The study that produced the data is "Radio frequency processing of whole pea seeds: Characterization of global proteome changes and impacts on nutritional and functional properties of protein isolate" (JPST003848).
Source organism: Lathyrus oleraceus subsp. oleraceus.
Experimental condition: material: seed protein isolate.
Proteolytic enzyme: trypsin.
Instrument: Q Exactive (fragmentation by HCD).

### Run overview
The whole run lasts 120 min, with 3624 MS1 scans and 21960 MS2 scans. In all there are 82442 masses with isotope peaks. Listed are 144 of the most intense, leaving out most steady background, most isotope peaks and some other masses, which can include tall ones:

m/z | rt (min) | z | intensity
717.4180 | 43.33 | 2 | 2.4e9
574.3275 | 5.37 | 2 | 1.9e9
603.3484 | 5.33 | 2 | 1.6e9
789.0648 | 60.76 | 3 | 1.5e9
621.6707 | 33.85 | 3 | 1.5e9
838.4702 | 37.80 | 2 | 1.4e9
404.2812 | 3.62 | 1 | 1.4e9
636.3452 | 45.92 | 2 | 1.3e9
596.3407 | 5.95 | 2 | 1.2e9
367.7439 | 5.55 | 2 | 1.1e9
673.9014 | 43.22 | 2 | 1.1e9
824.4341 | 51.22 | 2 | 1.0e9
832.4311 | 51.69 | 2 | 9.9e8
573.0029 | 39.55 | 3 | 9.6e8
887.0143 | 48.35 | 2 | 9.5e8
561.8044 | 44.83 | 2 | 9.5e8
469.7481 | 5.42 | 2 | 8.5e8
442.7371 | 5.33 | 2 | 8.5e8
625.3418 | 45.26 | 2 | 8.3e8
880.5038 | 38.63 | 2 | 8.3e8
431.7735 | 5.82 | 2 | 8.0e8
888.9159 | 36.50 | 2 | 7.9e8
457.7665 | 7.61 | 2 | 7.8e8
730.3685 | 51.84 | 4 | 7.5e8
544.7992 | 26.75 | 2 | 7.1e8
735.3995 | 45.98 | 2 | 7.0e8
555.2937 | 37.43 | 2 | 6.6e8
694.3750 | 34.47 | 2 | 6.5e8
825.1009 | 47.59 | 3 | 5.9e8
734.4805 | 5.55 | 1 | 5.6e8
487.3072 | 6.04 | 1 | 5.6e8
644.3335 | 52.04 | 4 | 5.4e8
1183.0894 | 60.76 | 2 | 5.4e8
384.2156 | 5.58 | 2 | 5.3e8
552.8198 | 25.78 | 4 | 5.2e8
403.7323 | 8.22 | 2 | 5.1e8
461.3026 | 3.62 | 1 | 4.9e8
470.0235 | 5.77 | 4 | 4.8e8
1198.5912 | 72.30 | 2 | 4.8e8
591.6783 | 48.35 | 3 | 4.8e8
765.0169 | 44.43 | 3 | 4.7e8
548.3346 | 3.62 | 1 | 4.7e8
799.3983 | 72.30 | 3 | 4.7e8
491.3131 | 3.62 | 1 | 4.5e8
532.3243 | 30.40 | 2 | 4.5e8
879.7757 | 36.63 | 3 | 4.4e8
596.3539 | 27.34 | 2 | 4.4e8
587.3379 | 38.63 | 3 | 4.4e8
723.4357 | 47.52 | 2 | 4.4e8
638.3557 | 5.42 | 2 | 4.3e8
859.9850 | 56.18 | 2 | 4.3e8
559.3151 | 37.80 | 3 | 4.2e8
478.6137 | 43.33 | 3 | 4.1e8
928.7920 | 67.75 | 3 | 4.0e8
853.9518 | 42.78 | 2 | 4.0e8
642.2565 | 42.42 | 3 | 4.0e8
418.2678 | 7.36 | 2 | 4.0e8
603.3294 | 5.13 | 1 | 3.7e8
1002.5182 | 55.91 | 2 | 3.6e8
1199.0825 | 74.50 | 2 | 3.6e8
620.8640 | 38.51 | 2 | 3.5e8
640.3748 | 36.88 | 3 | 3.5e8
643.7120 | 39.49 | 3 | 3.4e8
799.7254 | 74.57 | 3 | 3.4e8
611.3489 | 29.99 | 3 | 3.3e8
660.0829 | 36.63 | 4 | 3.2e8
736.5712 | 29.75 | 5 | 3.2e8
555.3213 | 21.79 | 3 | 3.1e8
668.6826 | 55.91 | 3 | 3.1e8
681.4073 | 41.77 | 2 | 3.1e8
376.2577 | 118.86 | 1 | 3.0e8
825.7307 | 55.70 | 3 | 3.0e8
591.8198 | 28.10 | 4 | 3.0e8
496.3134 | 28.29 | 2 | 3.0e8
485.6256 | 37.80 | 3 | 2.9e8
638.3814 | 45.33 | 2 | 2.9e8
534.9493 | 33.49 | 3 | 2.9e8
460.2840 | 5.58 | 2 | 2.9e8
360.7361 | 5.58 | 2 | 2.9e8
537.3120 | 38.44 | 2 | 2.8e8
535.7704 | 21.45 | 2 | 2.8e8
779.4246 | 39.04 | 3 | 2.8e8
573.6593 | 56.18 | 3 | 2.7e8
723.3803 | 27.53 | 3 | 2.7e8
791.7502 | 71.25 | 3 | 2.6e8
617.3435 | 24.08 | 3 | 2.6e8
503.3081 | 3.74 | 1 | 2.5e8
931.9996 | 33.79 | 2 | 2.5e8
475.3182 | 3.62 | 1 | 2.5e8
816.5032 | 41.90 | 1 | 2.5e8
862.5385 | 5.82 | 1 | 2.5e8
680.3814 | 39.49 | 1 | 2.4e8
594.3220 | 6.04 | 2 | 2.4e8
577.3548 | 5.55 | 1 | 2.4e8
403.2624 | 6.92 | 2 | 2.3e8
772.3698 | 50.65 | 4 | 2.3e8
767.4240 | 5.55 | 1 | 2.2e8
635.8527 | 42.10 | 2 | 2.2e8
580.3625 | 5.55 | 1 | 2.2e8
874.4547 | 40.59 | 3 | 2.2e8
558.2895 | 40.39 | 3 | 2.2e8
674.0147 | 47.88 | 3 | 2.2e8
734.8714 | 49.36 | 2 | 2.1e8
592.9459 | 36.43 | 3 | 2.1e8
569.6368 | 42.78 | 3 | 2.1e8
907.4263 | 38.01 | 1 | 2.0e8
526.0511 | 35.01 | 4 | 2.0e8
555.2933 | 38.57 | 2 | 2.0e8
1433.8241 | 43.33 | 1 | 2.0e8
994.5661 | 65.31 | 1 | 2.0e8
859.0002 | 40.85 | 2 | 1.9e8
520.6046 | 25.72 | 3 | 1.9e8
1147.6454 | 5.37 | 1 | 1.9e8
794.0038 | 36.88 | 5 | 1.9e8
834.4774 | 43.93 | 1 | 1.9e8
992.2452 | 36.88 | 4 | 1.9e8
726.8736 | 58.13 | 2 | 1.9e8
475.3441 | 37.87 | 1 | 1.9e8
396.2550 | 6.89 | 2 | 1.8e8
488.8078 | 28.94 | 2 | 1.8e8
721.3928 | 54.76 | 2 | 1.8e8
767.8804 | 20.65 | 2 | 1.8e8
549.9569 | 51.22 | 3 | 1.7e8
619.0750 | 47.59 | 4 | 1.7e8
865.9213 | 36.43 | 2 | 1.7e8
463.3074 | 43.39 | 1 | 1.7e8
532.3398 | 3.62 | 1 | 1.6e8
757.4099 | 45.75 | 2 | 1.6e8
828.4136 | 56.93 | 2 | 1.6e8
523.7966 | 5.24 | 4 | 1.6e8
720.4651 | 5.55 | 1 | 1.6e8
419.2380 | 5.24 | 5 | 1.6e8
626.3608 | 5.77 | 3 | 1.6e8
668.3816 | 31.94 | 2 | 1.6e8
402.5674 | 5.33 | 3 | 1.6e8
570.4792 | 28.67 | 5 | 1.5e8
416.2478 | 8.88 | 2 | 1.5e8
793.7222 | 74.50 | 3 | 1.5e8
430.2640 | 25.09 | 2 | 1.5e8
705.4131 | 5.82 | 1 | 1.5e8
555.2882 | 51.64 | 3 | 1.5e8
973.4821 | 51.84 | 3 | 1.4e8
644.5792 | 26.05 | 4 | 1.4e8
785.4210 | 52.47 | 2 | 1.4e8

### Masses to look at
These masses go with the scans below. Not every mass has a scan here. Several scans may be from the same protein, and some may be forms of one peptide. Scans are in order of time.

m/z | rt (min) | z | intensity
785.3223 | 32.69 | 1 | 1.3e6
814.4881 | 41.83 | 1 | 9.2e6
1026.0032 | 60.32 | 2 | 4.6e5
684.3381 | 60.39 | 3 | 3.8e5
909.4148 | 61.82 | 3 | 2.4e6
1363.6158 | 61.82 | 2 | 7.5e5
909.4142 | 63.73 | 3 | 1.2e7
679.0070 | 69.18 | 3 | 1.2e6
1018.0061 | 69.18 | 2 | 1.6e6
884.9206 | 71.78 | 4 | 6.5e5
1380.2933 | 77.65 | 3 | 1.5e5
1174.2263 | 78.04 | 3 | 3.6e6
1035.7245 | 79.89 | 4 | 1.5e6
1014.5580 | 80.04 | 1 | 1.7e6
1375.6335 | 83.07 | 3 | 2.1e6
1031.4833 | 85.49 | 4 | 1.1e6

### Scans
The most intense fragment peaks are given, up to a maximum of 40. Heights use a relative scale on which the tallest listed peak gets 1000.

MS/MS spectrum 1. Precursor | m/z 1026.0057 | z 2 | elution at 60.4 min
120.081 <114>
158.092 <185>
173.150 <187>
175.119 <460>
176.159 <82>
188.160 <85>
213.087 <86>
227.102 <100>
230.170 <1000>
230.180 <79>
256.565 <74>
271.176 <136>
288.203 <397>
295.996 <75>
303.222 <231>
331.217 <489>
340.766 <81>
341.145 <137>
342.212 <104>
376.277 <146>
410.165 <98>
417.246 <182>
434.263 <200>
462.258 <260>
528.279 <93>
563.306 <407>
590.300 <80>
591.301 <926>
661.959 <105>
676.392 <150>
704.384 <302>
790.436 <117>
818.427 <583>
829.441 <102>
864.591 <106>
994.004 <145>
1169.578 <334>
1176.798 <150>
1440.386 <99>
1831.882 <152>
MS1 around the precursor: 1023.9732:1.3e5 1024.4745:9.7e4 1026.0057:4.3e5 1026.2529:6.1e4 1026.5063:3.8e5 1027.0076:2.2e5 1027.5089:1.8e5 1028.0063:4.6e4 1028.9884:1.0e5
Rank 1: [+229.1629]-TMEINPENSIM[+15.9949]EELR
How sure: 99%
Protein: Histidine kinase/HSP90-like ATPase domain-containing protein (KIW84_054678, A0A9D5AIS4)
Labelled peaks: {"175.119": "y1", "288.203": "y2", "417.246": "y3", "331.217": "b1", "462.258": "b2", "591.301": "b3", "704.384": "b4", "818.427": "b5", "158.092": "y1-NH3", "271.176": "y2-NH3", "528.279": "y4-H2O", "829.441": "y7-CH4SO", "1169.578": "y10-CH4SO", "303.222": "a1", "434.263": "a2", "563.306": "a3", "676.392": "a4", "790.436": "a5", "994.004": "precursor-CH4SO 2+", "227.102": "PE internal", "341.145": "NPE internal", "230.170": "whole tag"}

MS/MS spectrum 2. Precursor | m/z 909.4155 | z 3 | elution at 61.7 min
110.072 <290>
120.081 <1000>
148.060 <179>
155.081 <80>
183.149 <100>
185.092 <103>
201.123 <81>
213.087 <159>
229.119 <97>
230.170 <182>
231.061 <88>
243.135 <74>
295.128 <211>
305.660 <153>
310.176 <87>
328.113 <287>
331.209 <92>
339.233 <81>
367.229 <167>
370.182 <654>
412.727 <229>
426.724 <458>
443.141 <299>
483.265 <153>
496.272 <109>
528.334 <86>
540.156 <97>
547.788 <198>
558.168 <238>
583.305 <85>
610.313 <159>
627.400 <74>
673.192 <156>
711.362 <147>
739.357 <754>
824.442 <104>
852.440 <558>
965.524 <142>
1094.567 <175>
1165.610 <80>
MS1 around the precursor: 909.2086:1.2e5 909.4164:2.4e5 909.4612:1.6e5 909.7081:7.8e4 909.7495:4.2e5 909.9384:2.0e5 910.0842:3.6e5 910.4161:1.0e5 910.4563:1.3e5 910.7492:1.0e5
Rank 1: [+229.1629]-HENEILEAANQPLPDDDDDAFE
How sure: 45%
Alternatives: [+229.1629]-HENEIIEAANQPLPDDDDDAFE - 45%
The I/L forms fit the peaks equally well.
Protein: GTP-binding nuclear protein (KIW84_050992, A0A9D4WLG9)
Labelled peaks (first sequence): {"148.060": "y1", "295.128": "y2", "367.229": "b1", "496.272": "b2", "610.313": "b3", "305.660": "b3 2+", "739.357": "b4", "370.182": "b4 2+", "852.440": "b5", "426.724": "b5 2+", "965.524": "b6", "483.265": "b6 2+", "1094.567": "b7", "547.788": "b7 2+", "1165.610": "b8", "583.305": "b8 2+", "339.233": "a1", "711.362": "a4", "824.442": "a5", "185.092": "PD-CO internal", "213.087": "PD internal", "231.061": "DD internal", "243.135": "EI internal", "328.113": "PDD internal", "443.141": "PDDD internal", "558.168": "PDDDD internal", "673.192": "PDDDDD internal", "110.072": "imm H", "120.081": "imm F", "230.170": "whole tag"}

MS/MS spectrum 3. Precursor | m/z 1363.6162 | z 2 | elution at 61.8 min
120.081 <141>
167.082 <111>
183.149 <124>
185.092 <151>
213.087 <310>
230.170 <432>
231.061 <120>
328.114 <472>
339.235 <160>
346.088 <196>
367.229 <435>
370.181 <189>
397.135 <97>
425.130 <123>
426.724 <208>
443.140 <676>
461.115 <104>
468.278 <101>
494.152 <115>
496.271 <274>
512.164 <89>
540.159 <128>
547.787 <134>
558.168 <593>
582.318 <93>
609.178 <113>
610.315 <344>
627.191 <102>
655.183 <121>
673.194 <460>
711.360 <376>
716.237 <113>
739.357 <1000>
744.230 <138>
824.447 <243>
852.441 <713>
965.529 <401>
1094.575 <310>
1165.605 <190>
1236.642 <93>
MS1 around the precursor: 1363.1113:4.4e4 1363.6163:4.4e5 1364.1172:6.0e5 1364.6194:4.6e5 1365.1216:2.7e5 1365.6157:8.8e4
Rank 1: [+229.1629]-HENEILEAANQPLPDDDDDAFE
How sure: 45%
Alternatives: [+229.1629]-HENEIIEAANQPLPDDDDDAFE - 45%
The I/L forms fit the peaks equally well.
Protein: GTP-binding nuclear protein (KIW84_050992, A0A9D4WLG9)
Labelled peaks (first sequence): {"367.229": "b1", "496.271": "b2", "610.315": "b3", "739.357": "b4", "852.441": "b5", "965.529": "b6", "1094.575": "b7", "1165.605": "b8", "1236.642": "b9", "339.235": "a1", "468.278": "a2", "582.318": "a3", "711.360": "a4", "824.447": "a5", "185.092": "PD-CO internal", "213.087": "PD internal", "231.061": "DD internal", "328.114": "PDD internal", "346.088": "DDD internal", "443.140": "PDDD internal", "461.115": "DDDD internal", "558.168": "PDDDD internal", "673.194": "PDDDDD internal", "120.081": "imm F", "230.170": "whole tag"}

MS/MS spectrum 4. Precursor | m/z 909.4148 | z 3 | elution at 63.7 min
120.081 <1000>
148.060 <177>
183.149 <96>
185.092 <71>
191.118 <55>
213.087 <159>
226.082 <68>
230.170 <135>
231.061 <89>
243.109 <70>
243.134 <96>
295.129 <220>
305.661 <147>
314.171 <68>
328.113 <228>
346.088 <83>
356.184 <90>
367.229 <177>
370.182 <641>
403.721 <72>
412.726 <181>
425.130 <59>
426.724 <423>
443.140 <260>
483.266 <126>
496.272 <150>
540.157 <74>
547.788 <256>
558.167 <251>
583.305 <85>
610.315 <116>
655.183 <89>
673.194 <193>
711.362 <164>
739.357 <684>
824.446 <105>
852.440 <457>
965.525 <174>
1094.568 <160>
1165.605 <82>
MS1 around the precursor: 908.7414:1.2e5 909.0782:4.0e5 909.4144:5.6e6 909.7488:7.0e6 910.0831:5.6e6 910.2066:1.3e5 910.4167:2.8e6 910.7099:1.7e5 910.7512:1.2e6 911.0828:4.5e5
Rank 1: [+229.1629]-HENEILEAANQPLPDDDDDAFE
How sure: 45%
Alternatives: [+229.1629]-HENEIIEAANQPLPDDDDDAFE - 45%
The I/L forms fit the peaks equally well.
Protein: GTP-binding nuclear protein (KIW84_050992, A0A9D4WLG9)
Labelled peaks (first sequence): {"148.060": "y1", "295.129": "y2", "367.229": "b1", "496.272": "b2", "610.315": "b3", "305.661": "b3 2+", "739.357": "b4", "370.182": "b4 2+", "852.440": "b5", "426.724": "b5 2+", "965.525": "b6", "483.266": "b6 2+", "1094.568": "b7", "547.788": "b7 2+", "1165.605": "b8", "583.305": "b8 2+", "711.362": "a4", "824.446": "a5", "185.092": "PD-CO internal", "213.087": "PD internal", "231.061": "DD internal", "243.109": "NQ internal", "243.134": "EI internal", "314.171": "LEA internal", "328.113": "PDD internal", "346.088": "DDD internal", "443.140": "PDDD internal", "558.167": "PDDDD internal", "673.194": "PDDDDD internal", "120.081": "imm F", "230.170": "whole tag"}

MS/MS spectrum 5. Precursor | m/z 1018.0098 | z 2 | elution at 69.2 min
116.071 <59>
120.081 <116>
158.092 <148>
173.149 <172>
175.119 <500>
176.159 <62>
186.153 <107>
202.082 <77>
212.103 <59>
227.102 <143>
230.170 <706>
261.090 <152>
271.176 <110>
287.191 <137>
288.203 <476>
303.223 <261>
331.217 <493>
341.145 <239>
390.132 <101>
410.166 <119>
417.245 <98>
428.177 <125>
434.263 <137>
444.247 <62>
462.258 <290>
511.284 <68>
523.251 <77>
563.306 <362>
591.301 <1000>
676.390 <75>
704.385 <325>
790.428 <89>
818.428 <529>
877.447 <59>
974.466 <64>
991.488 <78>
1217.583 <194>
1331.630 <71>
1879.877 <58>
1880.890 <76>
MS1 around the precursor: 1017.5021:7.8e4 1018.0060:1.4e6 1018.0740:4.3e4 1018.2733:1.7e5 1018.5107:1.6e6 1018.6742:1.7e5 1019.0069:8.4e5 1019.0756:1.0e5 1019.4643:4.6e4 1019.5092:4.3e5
Against scan 1, this peptide measures about 15.99 Da lighter. The peaks in common include scan 1's b1, b2, b3, b4, b5, y1, y2 and y3.
Rank 1: [+229.1629]-TMEINPENSIMEELR
How sure: 99%
Protein: Histidine kinase/HSP90-like ATPase domain-containing protein (KIW84_054678, A0A9D5AIS4)
Labelled peaks: {"175.119": "y1", "288.203": "y2", "417.245": "y3", "877.447": "y7", "991.488": "y8", "1217.583": "y10", "1331.630": "y11", "331.217": "b1", "462.258": "b2", "591.301": "b3", "704.385": "b4", "818.428": "b5", "158.092": "y1-NH3", "271.176": "y2-NH3", "974.466": "y8-NH3", "444.247": "b2-H2O", "303.223": "a1", "434.263": "a2", "563.306": "a3", "676.390": "a4", "790.428": "a5", "202.082": "NS internal", "212.103": "NP internal", "227.102": "PE internal", "261.090": "ME internal", "341.145": "NPE internal", "390.132": "MEE internal", "428.177": "PENS internal", "230.170": "whole tag"}

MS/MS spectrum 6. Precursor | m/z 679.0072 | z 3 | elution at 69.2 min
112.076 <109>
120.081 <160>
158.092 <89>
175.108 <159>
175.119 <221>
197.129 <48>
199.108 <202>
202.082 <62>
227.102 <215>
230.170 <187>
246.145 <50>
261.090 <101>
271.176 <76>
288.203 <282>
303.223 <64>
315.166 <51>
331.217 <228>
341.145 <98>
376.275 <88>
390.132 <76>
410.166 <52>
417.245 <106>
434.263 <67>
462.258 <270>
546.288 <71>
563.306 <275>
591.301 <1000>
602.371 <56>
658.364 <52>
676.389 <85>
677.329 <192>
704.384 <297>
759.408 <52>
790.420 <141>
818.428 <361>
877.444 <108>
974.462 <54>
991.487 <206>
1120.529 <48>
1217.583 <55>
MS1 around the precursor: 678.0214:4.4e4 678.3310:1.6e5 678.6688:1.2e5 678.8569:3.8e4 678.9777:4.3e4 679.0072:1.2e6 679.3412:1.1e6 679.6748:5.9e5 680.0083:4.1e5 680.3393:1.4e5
The same neutral mass as scan 5, in a different charge state and at about the same time. The peaks in common include that scan's b4, b5, y1, y2, y3, y7, y8 and y10.
Rank 1: [+229.1629]-TMEINPENSIMEELR
How sure: 99%
Protein: Histidine kinase/HSP90-like ATPase domain-containing protein (KIW84_054678, A0A9D5AIS4)
Labelled peaks: {"175.119": "y1", "288.203": "y2", "417.245": "y3", "546.288": "y4", "677.329": "y5", "877.444": "y7", "991.487": "y8", "1120.529": "y9", "1217.583": "y10", "331.217": "b1", "462.258": "b2", "591.301": "b3", "704.384": "b4", "818.428": "b5", "158.092": "y1-NH3", "271.176": "y2-NH3", "974.462": "y8-NH3", "303.223": "a1", "434.263": "a2", "563.306": "a3", "676.389": "a4", "199.108": "PE-CO internal", "202.082": "NS internal", "227.102": "PE internal", "261.090": "ME internal", "315.166": "NSI internal", "341.145": "NPE internal", "390.132": "MEE internal", "230.170": "whole tag"}

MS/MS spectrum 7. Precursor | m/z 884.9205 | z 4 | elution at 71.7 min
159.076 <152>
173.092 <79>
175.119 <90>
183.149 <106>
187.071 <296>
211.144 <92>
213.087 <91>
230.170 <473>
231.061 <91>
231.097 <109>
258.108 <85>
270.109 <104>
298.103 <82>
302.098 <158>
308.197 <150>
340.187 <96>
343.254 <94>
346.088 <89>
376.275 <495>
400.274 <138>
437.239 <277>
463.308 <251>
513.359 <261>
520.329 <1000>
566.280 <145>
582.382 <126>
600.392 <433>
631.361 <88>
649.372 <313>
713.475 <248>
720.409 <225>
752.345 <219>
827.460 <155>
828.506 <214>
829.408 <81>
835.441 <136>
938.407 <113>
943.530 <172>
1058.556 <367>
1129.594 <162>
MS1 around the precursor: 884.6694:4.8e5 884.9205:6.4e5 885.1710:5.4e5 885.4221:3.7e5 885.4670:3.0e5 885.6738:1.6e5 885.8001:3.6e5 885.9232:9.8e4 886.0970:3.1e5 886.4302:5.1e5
Rank 1: [+229.1629]-LGLSIDDDATEADADM[+15.9949]PPLEEADADAEGSK[+229.1629] selected as M+1
How sure: 95%
Protein: Histidine kinase/HSP90-like ATPase domain-containing protein (KIW84_054678, A0A9D5AIS4)
Labelled peaks: {"376.275": "y1", "463.308": "y2", "520.329": "y3", "649.372": "y4", "720.409": "y5", "835.441": "y6", "829.408": "y14 2+", "343.254": "b1", "400.274": "b2", "513.359": "b3", "600.392": "b4", "713.475": "b5", "828.506": "b6", "943.530": "b7", "1058.556": "b8", "1129.594": "b9", "631.361": "y4-H2O", "582.382": "b4-H2O", "159.076": "DA-CO internal", "173.092": "AT internal", "183.149": "PL-CO internal", "187.071": "DA internal", "211.144": "PL internal", "213.087": "TE-H2O internal", "231.061": "DD internal", "231.097": "TE internal", "258.108": "ADA internal", "302.098": "DDA internal", "308.197": "PPL internal", "340.187": "PLE internal", "346.088": "DDD internal", "437.239": "PPLE internal", "566.280": "PPLEE internal", "230.170": "whole tag"}

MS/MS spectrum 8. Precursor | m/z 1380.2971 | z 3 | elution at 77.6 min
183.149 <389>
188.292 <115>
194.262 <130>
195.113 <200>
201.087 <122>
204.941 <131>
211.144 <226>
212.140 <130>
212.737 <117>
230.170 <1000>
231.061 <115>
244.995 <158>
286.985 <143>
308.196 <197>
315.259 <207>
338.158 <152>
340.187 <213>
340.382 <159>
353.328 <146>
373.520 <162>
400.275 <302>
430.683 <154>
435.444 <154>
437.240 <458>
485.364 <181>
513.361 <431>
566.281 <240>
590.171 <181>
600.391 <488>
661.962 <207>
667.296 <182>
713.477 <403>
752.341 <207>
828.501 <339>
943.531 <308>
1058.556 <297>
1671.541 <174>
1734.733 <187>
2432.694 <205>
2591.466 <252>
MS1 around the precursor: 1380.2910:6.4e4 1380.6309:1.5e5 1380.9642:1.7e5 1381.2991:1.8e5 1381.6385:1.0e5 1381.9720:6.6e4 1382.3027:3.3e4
Rank 1: [+229.1629]-LGLSIDDDATEADADM[+15.9949]PPLEEADADAEGSK[+229.1629]MEEVD
How sure: 40%
Alternatives: [+229.1629]-LGLSIDDDATEADADMPPLEEADADAEGSK[+229.1629]M[+15.9949]EEVD - 20%
The peaks do not settle the modification site.
Protein: Histidine kinase/HSP90-like ATPase domain-containing protein (KIW84_054678, A0A9D5AIS4), if the peptide is right
Labelled peaks (first sequence): {"400.275": "b2", "513.361": "b3", "600.391": "b4", "713.477": "b5", "828.501": "b6", "943.531": "b7", "1058.556": "b8", "315.259": "a1", "485.364": "a3", "308.196": "PPL internal", "340.187": "PLE internal", "437.240": "PPLE internal", "566.281": "PPLEE internal", "230.170": "whole tag"}

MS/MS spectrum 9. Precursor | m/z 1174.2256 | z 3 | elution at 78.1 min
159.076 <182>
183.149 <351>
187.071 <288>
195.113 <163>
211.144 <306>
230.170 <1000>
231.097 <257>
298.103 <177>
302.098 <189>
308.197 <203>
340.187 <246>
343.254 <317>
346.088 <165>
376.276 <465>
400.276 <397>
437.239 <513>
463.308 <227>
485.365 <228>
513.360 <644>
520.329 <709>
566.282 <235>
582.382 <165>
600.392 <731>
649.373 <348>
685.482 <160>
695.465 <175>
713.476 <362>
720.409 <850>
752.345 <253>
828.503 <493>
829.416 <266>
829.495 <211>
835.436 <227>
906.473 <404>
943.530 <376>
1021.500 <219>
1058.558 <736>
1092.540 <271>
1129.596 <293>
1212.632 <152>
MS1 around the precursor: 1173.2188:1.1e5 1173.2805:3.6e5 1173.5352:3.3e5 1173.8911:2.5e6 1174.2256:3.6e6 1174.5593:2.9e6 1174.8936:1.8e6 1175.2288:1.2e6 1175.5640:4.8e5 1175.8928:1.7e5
Rank 1: [+229.1629]-LGLSIDDDATEADADMPPLEEADADAEGSK[+229.1629] selected as M+1
How sure: 99%
Protein: Histidine kinase/HSP90-like ATPase domain-containing protein (KIW84_054678, A0A9D5AIS4)
Labelled peaks: {"376.276": "y1", "463.308": "y2", "520.329": "y3", "649.373": "y4", "720.409": "y5", "835.436": "y6", "906.473": "y7", "1021.500": "y8", "1092.540": "y9", "829.416": "y14 2+", "343.254": "b1", "400.276": "b2", "513.360": "b3", "600.392": "b4", "713.476": "b5", "828.503": "b6", "943.530": "b7", "1058.558": "b8", "1129.596": "b9", "582.382": "b4-H2O", "695.465": "b5-H2O", "1212.632": "b10-H2O", "485.365": "a3", "685.482": "a5", "159.076": "DA-CO internal", "183.149": "PL-CO internal", "187.071": "DA internal", "195.113": "PP internal", "211.144": "PL internal", "231.097": "TE internal", "302.098": "DDA internal", "308.197": "PPL internal", "340.187": "PLE internal", "346.088": "DDD internal", "437.239": "PPLE internal", "566.282": "PPLEE internal", "230.170": "whole tag"}

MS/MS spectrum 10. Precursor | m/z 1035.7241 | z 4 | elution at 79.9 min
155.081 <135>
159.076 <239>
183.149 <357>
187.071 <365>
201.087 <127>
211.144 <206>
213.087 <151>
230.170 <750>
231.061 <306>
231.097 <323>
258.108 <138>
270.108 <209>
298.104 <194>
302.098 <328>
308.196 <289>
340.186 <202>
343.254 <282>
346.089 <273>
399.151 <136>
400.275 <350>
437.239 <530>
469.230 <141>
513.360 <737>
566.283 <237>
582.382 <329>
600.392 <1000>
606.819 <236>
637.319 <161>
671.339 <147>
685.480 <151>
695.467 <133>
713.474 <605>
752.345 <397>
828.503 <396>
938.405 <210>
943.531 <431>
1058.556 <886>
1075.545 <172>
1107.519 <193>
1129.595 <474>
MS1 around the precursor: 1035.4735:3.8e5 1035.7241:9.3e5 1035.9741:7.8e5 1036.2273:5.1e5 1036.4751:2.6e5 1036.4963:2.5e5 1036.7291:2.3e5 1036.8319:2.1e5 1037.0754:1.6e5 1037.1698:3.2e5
Rank 1: [+229.1629]-LGLSIDDDATEADADMPPLEEADADAEGSK[+229.1629]M[+15.9949]EEVD selected as M+1
How sure: 40%
Alternatives: [+229.1629]-LGLSIDDDATEADADM[+15.9949]PPLEEADADAEGSK[+229.1629]MEEVD selected as M+1 - 35%; [+229.1629]-LGLSIDDDATEADADMP[+15.9949]PLEEADADAEGSK[+229.1629]MEEVD selected as M+1 - 5%; [+229.1629]-LGLSIDDDATEADADMPP[+15.9949]LEEADADAEGSK[+229.1629]MEEVD selected as M+1 - 5%
The peaks do not settle the modification site.
Protein: Histidine kinase/HSP90-like ATPase domain-containing protein (KIW84_054678, A0A9D5AIS4)
Labelled peaks (first sequence): {"343.254": "b1", "400.275": "b2", "513.360": "b3", "600.392": "b4", "713.474": "b5", "828.503": "b6", "943.531": "b7", "1058.556": "b8", "1129.595": "b9", "1075.545": "y8-CH4SO", "582.382": "b4-H2O", "695.467": "b5-H2O", "685.480": "a5", "159.076": "DA-CO internal", "183.149": "PL-CO internal", "187.071": "DA internal", "201.087": "EA internal", "211.144": "PL internal", "213.087": "TE-H2O internal", "231.061": "DD internal", "231.097": "TE internal", "258.108": "ADA internal", "302.098": "DDA internal", "308.196": "PPL internal", "340.186": "PLE internal", "346.089": "DDD internal", "437.239": "PPLE internal", "469.230": "PLEE internal", "566.283": "PPLEE internal", "637.319": "PPLEEA internal", "230.170": "whole tag"}

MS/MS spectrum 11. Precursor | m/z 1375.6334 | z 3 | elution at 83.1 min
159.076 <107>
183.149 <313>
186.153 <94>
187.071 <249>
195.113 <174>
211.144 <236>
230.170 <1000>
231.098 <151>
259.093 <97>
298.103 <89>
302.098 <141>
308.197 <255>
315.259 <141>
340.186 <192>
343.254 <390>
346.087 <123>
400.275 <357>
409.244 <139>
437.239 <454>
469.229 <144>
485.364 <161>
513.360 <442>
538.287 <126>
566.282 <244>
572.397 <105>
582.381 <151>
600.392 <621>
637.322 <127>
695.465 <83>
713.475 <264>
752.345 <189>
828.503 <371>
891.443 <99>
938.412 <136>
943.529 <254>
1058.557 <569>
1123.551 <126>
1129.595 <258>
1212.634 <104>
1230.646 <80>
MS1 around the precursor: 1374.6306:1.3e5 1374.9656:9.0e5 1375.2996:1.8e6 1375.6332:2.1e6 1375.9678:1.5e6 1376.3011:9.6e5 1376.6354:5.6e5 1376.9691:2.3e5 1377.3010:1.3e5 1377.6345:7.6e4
Rank 1: [+229.1629]-LGLSIDDDATEADADMPPLEEADADAEGSK[+229.1629]MEEVD selected as M+2
How sure: 90%
Protein: Histidine kinase/HSP90-like ATPase domain-containing protein (KIW84_054678, A0A9D5AIS4)
Labelled peaks: {"1123.551": "y8", "343.254": "b1", "400.275": "b2", "513.360": "b3", "600.392": "b4", "713.475": "b5", "828.503": "b6", "943.529": "b7", "1058.557": "b8", "1129.595": "b9", "1230.646": "b10", "582.381": "b4-H2O", "695.465": "b5-H2O", "1212.634": "b10-H2O", "315.259": "a1", "485.364": "a3", "572.397": "a4", "159.076": "DA-CO internal", "183.149": "PL-CO internal", "187.071": "DA internal", "195.113": "PP internal", "211.144": "PL internal", "231.098": "TE internal", "259.093": "EE internal", "302.098": "DDA internal", "308.197": "PPL internal", "340.186": "PLE internal", "346.087": "DDD internal", "437.239": "PPLE internal", "469.229": "PLEE internal", "566.282": "PPLEE internal", "637.322": "PPLEEA internal", "230.170": "whole tag"}

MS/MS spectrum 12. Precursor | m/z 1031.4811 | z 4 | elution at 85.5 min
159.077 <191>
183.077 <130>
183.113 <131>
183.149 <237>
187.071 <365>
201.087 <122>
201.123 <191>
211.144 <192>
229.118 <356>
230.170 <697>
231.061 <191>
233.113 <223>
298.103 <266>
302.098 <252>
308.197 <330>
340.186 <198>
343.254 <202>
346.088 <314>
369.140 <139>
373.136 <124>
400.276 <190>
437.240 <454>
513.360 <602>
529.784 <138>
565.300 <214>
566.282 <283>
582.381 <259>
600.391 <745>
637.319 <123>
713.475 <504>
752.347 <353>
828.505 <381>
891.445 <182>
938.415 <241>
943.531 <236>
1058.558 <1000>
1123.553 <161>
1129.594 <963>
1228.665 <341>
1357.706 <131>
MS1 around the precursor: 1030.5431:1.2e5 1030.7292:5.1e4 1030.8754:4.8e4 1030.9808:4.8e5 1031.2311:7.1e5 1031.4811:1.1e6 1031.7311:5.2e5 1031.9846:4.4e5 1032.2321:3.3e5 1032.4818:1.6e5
Rank 1: [+229.1629]-LGLSIDDDATEADADMPPLEEADADAEGSK[+229.1629]MEEVD
How sure: 90%
Protein: Histidine kinase/HSP90-like ATPase domain-containing protein (KIW84_054678, A0A9D5AIS4)
Labelled peaks: {"233.113": "y2", "1123.553": "y8", "343.254": "b1", "400.276": "b2", "513.360": "b3", "600.391": "b4", "713.475": "b5", "828.505": "b6", "943.531": "b7", "1058.558": "b8", "1129.594": "b9", "582.381": "b4-H2O", "159.077": "DA-CO internal", "183.077": "EA-H2O internal", "183.113": "LS-H2O internal", "183.149": "PL-CO internal", "187.071": "DA internal", "201.087": "EA internal", "201.123": "LS internal", "211.144": "PL internal", "229.118": "ID internal", "231.061": "DD internal", "302.098": "DDA internal", "308.197": "PPL internal", "340.186": "PLE internal", "346.088": "DDD internal", "373.136": "ADAD internal", "437.240": "PPLE internal", "566.282": "PPLEE internal", "637.319": "PPLEEA internal", "230.170": "whole tag"}

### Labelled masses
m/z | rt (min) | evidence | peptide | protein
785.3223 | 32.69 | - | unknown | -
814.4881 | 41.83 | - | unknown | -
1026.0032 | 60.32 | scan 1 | [+229.1629]-TMEINPENSIM[+15.9949]EELR | Histidine kinase/HSP90-like ATPase domain-containing protein (A0A9D5AIS4)
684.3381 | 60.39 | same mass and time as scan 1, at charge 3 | [+229.1629]-TMEINPENSIM[+15.9949]EELR | Histidine kinase/HSP90-like ATPase domain-containing protein (A0A9D5AIS4)
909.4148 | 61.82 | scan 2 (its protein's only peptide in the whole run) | [+229.1629]-HENEILEAANQPLPDDDDDAFE (I or L uncertain) | GTP-binding nuclear protein (A0A9D4WLG9) (rests on one peptide)
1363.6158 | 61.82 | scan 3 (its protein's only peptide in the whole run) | [+229.1629]-HENEILEAANQPLPDDDDDAFE (I or L uncertain) | GTP-binding nuclear protein (A0A9D4WLG9) (rests on one peptide)
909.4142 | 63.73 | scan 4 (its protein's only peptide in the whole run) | [+229.1629]-HENEILEAANQPLPDDDDDAFE (I or L uncertain) | GTP-binding nuclear protein (A0A9D4WLG9) (rests on one peptide)
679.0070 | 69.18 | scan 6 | [+229.1629]-TMEINPENSIMEELR | Histidine kinase/HSP90-like ATPase domain-containing protein (A0A9D5AIS4)
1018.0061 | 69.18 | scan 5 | [+229.1629]-TMEINPENSIMEELR | Histidine kinase/HSP90-like ATPase domain-containing protein (A0A9D5AIS4)
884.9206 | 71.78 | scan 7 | [+229.1629]-LGLSIDDDATEADADM[+15.9949]PPLEEADADAEGSK[+229.1629] selected as M+1 | Histidine kinase/HSP90-like ATPase domain-containing protein (A0A9D5AIS4)
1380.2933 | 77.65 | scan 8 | [+229.1629]-LGLSIDDDATEADADM[+15.9949]PPLEEADADAEGSK[+229.1629]MEEVD (only a guess) | Histidine kinase/HSP90-like ATPase domain-containing protein (A0A9D5AIS4), if the peptide is right
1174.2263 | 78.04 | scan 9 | [+229.1629]-LGLSIDDDATEADADMPPLEEADADAEGSK[+229.1629] selected as M+1 | Histidine kinase/HSP90-like ATPase domain-containing protein (A0A9D5AIS4)
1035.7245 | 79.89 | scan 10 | [+229.1629]-LGLSIDDDATEADADMPPLEEADADAEGSK[+229.1629]M[+15.9949]EEVD selected as M+1 (site uncertain) | Histidine kinase/HSP90-like ATPase domain-containing protein (A0A9D5AIS4)
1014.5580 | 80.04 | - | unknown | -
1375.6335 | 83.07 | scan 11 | [+229.1629]-LGLSIDDDATEADADMPPLEEADADAEGSK[+229.1629]MEEVD selected as M+2 | Histidine kinase/HSP90-like ATPase domain-containing protein (A0A9D5AIS4)
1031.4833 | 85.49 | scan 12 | [+229.1629]-LGLSIDDDATEADADMPPLEEADADAEGSK[+229.1629]MEEVD | Histidine kinase/HSP90-like ATPase domain-containing protein (A0A9D5AIS4)

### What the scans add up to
- Scans 1, 5, 6, 7, 9, 10, 11 and 12: 3 peptides of Histidine kinase/HSP90-like ATPase domain-containing protein (KIW84_054678, A0A9D5AIS4). These scans cover residues 604-618 and 665-699 of its 699 residues. Scan 8 may belong here too.